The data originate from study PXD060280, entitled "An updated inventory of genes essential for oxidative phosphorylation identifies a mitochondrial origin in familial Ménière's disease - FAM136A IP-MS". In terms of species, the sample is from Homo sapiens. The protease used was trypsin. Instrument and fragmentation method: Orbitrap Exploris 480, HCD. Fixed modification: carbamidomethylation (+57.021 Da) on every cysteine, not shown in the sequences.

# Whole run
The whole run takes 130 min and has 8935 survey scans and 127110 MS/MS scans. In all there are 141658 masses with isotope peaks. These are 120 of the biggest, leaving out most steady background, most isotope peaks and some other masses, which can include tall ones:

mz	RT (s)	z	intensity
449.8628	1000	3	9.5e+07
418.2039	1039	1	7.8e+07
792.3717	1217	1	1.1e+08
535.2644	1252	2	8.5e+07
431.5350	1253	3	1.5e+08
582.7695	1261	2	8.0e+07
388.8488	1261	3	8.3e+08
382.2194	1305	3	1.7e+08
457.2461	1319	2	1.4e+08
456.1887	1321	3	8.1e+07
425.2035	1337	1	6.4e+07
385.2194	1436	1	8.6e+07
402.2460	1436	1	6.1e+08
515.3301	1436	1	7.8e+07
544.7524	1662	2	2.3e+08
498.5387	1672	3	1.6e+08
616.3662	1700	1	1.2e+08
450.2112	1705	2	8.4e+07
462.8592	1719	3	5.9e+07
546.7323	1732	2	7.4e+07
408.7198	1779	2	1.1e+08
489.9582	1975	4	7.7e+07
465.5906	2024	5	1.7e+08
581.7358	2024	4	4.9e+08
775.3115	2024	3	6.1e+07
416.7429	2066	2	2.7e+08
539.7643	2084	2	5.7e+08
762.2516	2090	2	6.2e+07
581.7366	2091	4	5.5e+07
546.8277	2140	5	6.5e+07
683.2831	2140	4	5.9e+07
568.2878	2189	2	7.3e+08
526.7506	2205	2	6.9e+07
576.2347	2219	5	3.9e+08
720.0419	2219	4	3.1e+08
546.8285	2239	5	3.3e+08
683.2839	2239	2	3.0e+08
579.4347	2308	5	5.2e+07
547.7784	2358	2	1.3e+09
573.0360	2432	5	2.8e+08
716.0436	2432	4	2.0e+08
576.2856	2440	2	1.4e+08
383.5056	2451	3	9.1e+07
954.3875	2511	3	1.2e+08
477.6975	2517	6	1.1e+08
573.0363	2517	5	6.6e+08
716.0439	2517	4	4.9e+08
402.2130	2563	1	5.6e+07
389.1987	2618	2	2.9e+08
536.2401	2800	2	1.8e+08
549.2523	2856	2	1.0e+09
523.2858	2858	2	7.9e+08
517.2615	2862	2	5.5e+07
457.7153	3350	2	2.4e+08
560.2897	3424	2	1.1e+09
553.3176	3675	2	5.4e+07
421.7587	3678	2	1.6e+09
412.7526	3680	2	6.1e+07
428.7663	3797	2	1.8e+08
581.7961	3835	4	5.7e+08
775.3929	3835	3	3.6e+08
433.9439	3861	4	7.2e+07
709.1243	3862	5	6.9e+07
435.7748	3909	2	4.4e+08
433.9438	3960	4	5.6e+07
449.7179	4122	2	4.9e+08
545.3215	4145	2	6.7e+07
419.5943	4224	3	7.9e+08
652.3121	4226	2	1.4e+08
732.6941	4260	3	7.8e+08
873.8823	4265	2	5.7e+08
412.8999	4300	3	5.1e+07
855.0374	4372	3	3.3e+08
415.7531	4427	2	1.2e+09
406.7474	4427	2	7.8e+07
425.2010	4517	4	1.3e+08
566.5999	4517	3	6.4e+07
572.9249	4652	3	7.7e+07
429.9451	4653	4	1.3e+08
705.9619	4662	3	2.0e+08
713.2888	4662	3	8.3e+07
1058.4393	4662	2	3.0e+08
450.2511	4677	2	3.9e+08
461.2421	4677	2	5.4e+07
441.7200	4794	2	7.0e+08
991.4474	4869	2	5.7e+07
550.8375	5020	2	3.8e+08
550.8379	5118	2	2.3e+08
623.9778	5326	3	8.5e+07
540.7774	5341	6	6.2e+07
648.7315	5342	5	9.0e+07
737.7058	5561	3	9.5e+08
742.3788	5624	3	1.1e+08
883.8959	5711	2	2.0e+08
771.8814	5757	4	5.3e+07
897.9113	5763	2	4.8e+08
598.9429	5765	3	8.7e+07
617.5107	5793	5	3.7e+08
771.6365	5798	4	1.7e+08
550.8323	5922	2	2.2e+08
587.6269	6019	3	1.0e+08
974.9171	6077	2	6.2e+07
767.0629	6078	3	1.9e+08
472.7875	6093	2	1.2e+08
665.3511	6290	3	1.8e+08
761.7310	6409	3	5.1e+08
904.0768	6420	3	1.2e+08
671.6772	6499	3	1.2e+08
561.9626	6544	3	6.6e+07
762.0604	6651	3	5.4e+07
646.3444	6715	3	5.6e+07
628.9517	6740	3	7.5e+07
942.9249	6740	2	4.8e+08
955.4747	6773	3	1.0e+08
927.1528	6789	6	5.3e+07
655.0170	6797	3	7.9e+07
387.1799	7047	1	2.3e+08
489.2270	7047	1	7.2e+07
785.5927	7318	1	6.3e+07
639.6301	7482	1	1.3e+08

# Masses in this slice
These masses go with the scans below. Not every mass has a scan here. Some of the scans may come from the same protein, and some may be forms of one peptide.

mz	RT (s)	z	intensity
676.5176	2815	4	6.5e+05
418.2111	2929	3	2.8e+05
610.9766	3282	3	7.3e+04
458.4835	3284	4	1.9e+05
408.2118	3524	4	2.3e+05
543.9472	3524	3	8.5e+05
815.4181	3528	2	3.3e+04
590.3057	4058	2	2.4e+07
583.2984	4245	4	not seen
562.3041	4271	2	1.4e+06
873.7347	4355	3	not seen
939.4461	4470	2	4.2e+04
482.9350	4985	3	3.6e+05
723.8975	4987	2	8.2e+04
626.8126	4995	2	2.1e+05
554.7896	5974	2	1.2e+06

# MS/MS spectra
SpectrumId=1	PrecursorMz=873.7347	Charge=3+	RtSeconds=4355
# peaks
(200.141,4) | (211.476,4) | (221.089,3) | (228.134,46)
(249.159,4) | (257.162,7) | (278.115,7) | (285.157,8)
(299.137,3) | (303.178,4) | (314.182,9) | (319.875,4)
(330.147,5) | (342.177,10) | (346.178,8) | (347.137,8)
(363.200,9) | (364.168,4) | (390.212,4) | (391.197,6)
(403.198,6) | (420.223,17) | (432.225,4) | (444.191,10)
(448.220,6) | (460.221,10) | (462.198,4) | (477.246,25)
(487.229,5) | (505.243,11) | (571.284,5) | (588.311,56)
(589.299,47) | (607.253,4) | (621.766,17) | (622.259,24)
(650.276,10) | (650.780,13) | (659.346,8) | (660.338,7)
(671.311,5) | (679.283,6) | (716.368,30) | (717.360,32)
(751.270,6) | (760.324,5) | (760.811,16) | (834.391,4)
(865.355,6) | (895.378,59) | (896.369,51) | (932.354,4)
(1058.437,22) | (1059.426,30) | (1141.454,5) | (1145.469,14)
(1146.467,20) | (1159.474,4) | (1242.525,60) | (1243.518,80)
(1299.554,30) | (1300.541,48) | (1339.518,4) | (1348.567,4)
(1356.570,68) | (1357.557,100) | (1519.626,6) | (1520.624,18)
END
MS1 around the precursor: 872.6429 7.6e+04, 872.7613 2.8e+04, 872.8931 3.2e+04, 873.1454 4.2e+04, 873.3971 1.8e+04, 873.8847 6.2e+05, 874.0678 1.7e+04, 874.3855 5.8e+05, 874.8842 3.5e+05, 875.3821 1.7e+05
Annotation: no assignments
Peptide: unknown

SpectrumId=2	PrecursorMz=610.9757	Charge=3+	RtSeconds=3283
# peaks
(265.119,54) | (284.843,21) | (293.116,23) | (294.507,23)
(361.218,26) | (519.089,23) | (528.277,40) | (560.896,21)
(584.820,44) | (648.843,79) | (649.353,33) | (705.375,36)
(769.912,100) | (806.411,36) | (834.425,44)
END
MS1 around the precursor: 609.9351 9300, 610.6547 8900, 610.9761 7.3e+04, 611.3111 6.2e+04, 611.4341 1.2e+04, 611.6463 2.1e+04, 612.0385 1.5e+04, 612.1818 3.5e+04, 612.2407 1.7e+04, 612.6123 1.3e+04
Annotation: 361.218 (y3), 528.277 (y10++), 584.820 (y11++), 648.843 (y12++), 705.375 (y13++), 769.912 (y14++), 834.425 (y15++), 293.116 (b2), 265.119 (a2)
Peptide: YEELQITAGRHGDSVR - probable, 90%
Source protein: Keratin, type II cytoskeletal 1 (KRT1, P04264) (or a close relative)

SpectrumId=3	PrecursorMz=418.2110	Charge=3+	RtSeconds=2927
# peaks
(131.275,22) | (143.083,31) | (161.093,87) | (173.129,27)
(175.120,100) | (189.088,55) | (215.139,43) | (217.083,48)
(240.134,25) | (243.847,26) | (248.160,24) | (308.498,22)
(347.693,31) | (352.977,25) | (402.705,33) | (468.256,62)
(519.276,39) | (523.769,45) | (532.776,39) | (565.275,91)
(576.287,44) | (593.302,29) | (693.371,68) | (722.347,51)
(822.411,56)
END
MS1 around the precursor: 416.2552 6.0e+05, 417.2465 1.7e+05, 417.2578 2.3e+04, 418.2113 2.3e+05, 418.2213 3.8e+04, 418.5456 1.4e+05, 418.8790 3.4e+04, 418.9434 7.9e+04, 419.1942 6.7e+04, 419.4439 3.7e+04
Annotation: 175.120 (y1), 565.275 (y5), 693.371 (y6), 822.411 (y7), 532.776 (y9++), 576.287 (y10++), 189.088 (b2), 402.705 (y7-H2O++), 523.769 (y9-H2O++), 161.093 (a2), 143.083 (int. AA)
Peptide: TSIEEKM[+15.9949]TAAR - confident, 99%
Source protein: E3 ubiquitin-protein ligase RNF216 (RNF216, Q9NWF9)

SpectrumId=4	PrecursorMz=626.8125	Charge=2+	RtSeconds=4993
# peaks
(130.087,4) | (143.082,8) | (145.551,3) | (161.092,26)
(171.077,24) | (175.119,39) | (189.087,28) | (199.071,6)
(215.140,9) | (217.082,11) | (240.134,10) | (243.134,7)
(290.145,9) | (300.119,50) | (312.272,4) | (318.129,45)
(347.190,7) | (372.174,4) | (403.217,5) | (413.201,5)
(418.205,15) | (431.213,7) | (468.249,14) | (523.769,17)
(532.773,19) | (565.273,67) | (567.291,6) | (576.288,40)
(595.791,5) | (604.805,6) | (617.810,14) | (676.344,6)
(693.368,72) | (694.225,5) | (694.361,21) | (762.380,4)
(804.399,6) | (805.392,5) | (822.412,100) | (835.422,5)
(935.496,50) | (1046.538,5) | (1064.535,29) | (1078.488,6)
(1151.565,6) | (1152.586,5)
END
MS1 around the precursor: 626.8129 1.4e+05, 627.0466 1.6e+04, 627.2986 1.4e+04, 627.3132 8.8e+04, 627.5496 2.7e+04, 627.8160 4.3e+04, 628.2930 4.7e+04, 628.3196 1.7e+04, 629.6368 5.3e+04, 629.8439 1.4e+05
Annotation: 175.119 (y1), 565.273 (y5), 693.368 (y6), 347.190 (y6++), 822.412 (y7), 935.496 (y8), 468.249 (y8++), 1064.535 (y9), 532.773 (y9++), 1151.565 (y10), 576.288 (y10++), 189.087 (b2), 318.129 (b3), 431.213 (b4), 1078.488 (b10), 676.344 (y6-NH3), 804.399 (y7-H2O), 805.392 (y7-NH3), 1046.538 (y9-H2O), 523.769 (y9-H2O++), 567.291 (y10-H2O++), 171.077 (b2-H2O), 300.119 (b3-H2O), 413.201 (b4-H2O), 161.092 (a2), 403.217 (a4), 617.810 (parent-H2O++), 143.082 (int. AA), 199.071 (int. SE-H2O), 215.140 (int. EI-CO), 217.082 (int. SE), 243.134 (int. EI), 372.174 (int. EIE)
Peptide: TSEIEKM[+15.9949]TAAR - likely, 75%

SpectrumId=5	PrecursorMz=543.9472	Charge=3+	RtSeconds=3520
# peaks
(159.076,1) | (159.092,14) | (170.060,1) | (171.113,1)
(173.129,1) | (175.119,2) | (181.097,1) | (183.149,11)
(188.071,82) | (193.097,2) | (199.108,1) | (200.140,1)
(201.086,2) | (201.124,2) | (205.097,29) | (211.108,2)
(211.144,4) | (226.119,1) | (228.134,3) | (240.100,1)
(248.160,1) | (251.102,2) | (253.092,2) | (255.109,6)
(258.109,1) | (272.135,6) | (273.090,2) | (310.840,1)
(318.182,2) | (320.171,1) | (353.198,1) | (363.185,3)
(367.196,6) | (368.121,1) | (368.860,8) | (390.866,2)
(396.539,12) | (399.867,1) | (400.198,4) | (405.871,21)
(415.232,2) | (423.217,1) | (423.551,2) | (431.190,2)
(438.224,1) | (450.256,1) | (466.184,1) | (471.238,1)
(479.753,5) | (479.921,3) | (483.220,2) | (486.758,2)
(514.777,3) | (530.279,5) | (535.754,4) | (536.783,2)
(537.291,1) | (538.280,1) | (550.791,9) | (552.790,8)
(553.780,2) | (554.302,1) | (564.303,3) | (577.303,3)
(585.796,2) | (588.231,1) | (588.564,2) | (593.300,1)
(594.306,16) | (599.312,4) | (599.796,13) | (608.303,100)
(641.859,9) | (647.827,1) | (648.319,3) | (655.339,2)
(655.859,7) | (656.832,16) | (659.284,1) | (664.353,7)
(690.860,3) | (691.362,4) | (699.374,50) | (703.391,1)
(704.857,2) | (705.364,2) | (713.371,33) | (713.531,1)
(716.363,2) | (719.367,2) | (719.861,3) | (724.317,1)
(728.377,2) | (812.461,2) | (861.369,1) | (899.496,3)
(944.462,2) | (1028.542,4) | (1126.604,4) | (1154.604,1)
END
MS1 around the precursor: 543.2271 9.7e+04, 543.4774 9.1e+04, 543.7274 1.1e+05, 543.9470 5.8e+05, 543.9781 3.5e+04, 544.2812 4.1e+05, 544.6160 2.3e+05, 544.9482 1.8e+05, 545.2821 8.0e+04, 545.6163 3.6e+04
Annotation: 205.097 (y1), 318.182 (y2), 415.232 (y3), 272.135 (b2), 367.196 (b6++), 479.753 (b8++), 608.303 (b10++), 656.832 (b11++), 713.371 (b12++), 255.109 (b2-NH3), 716.363 (b6-NH3), 471.238 (b8-NH3++), 647.827 (b11-H2O++), 648.319 (b11-NH3++), 704.857 (b12-NH3++), 483.220 (int. PQEQ), 159.092 (imm(W)), 705.364 (b12-NH3++ isotope)
Peptide: DRPARHPQEQPLW - confident, 99%
Source protein: Proline-rich protein 4 (PRR4, Q16378)

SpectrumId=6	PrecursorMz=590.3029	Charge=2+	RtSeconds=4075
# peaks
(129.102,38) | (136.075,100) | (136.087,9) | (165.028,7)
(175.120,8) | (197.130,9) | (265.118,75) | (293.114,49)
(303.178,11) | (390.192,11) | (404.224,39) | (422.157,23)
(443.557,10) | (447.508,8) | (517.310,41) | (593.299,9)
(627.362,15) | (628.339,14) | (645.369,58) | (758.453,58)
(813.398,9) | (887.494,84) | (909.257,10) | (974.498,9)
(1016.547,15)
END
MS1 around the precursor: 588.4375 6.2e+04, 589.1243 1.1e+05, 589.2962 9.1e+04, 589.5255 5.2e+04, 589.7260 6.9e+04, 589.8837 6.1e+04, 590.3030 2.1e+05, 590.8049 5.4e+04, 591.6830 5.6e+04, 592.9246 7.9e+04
Annotation: 175.120 (y1), 303.178 (y3), 404.224 (y4), 517.310 (y5), 645.369 (y6), 758.453 (y7), 887.494 (y8), 1016.547 (y9), 293.114 (b2), 422.157 (b3), 627.362 (y6-H2O), 628.339 (y6-NH3), 265.118 (a2), 136.075 (imm(Y))
Peptide: YEELQITAGR - confident, 99%
Source protein: Keratin, type II cytoskeletal 1 (KRT1, P04264) (or a close relative)

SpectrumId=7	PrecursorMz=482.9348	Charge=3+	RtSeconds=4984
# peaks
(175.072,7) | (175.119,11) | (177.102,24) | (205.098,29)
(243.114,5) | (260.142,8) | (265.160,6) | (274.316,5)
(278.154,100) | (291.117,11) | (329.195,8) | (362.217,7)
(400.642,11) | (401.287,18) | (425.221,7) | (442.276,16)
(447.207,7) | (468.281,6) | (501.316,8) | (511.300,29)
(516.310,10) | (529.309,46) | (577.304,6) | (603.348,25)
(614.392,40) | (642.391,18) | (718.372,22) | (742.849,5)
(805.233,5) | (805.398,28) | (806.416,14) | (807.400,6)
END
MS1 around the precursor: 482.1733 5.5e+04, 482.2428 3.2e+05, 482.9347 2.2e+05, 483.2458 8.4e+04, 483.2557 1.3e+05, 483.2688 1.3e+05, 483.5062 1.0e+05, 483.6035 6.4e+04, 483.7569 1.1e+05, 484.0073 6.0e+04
Annotation: 175.119 (y1), 401.287 (y3), 516.310 (y4), 603.348 (y5), 718.372 (y6), 805.398 (y7), 329.195 (b3), 442.276 (b4), 529.309 (b5), 265.160 (b5++), 642.391 (b6), 511.300 (b5-H2O), 501.316 (a5)
Peptide: RATISLSDSDLLR - confident, 99%
Source protein: ATP-dependent RNA helicase DHX30 (DHX30, Q7L2E3)

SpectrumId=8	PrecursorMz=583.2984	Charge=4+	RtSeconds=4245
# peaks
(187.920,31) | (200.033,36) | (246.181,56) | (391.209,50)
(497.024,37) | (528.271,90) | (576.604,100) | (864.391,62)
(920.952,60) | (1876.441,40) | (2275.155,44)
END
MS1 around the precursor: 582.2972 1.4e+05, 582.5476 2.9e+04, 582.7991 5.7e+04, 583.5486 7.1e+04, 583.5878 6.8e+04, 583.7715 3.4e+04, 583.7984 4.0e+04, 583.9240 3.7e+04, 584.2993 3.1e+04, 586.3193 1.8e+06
Annotation: 246.181 (y2), 391.209 (b3), 528.271 (b4), 864.391 (b15++), 576.604 (b15+++), 920.952 (b16++)
Peptide: SFRHPGYSTQTHVNDLMLVK - probable, 90%
Source protein: Kallikrein-7 (KLK7, P49862)

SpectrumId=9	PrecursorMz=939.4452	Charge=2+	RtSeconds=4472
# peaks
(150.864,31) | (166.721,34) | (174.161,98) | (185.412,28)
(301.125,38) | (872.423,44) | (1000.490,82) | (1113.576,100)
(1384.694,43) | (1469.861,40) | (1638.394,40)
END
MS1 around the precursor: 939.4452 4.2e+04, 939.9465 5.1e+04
Annotation: 872.423 (y9), 1000.490 (y10), 1113.576 (y11)
Peptide: EAYMGNVLQGGEGQAPTR - possible, 60%
Source protein: Acetyl-CoA acetyltransferase, mitochondrial (ACAT1, P24752), if the peptide is right

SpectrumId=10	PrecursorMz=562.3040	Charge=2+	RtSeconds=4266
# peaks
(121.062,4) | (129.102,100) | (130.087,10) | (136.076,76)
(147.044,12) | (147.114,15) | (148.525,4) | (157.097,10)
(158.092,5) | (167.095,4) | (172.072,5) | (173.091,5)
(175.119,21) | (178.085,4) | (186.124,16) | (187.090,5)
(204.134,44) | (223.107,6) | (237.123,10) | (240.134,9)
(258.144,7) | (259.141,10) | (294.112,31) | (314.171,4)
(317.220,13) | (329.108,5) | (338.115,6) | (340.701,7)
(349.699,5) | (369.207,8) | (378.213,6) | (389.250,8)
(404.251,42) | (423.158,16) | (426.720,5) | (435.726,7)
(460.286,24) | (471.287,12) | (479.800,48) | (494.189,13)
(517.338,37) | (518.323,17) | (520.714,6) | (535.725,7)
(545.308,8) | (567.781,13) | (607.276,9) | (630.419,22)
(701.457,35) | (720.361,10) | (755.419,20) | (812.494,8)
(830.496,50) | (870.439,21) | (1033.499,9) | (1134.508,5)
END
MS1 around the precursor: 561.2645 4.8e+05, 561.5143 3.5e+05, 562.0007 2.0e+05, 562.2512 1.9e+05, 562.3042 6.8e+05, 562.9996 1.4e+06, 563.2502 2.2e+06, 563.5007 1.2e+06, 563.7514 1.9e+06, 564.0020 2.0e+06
Annotation: 147.114 (y1), 404.251 (y3), 517.338 (y4), 258.144 (b2), 607.276 (b5), 720.361 (b6), 129.102 (y1-H2O), 130.087 (y1-NH3), 240.134 (b2-H2O)
Peptide: KEFSDLEKK - unlikely, 35%
Source protein: Centlein (CNTLN, Q9NXG0), if the peptide is right

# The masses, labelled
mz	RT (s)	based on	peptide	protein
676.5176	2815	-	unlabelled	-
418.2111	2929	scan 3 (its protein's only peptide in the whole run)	TSIEEKM[+15.9949]TAAR	RNF216 (rests on one peptide)
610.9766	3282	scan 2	YEELQITAGRHGDSVR	KRT1 (or a close relative)
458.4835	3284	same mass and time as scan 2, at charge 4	YEELQITAGRHGDSVR	KRT1 (or a close relative)
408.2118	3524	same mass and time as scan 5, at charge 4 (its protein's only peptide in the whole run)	DRPARHPQEQPLW	PRR4 (rests on one peptide)
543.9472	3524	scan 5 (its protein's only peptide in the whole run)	DRPARHPQEQPLW	PRR4 (rests on one peptide)
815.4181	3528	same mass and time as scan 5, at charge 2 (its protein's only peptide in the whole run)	DRPARHPQEQPLW	PRR4 (rests on one peptide)
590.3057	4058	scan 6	YEELQITAGR	KRT1 (or a close relative)
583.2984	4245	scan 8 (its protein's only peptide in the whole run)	SFRHPGYSTQTHVNDLMLVK	KLK7 (rests on one peptide)
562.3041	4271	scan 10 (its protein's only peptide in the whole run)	KEFSDLEKK (only a guess)	CNTLN, if the peptide is right (rests on one peptide)
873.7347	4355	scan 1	unlabelled	-
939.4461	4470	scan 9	EAYMGNVLQGGEGQAPTR (uncertain)	ACAT1, if the peptide is right
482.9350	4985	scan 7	RATISLSDSDLLR	DHX30
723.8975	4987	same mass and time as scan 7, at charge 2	RATISLSDSDLLR	DHX30
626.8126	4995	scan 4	TSEIEKM[+15.9949]TAAR (uncertain)	-
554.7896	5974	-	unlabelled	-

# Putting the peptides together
- Scans 2 and 6: 2 peptides of Keratin, type II cytoskeletal 1 (KRT1, P04264). These scans cover residues 377-392 of its 644 residues. 1 of the peptides could also come from a close relative.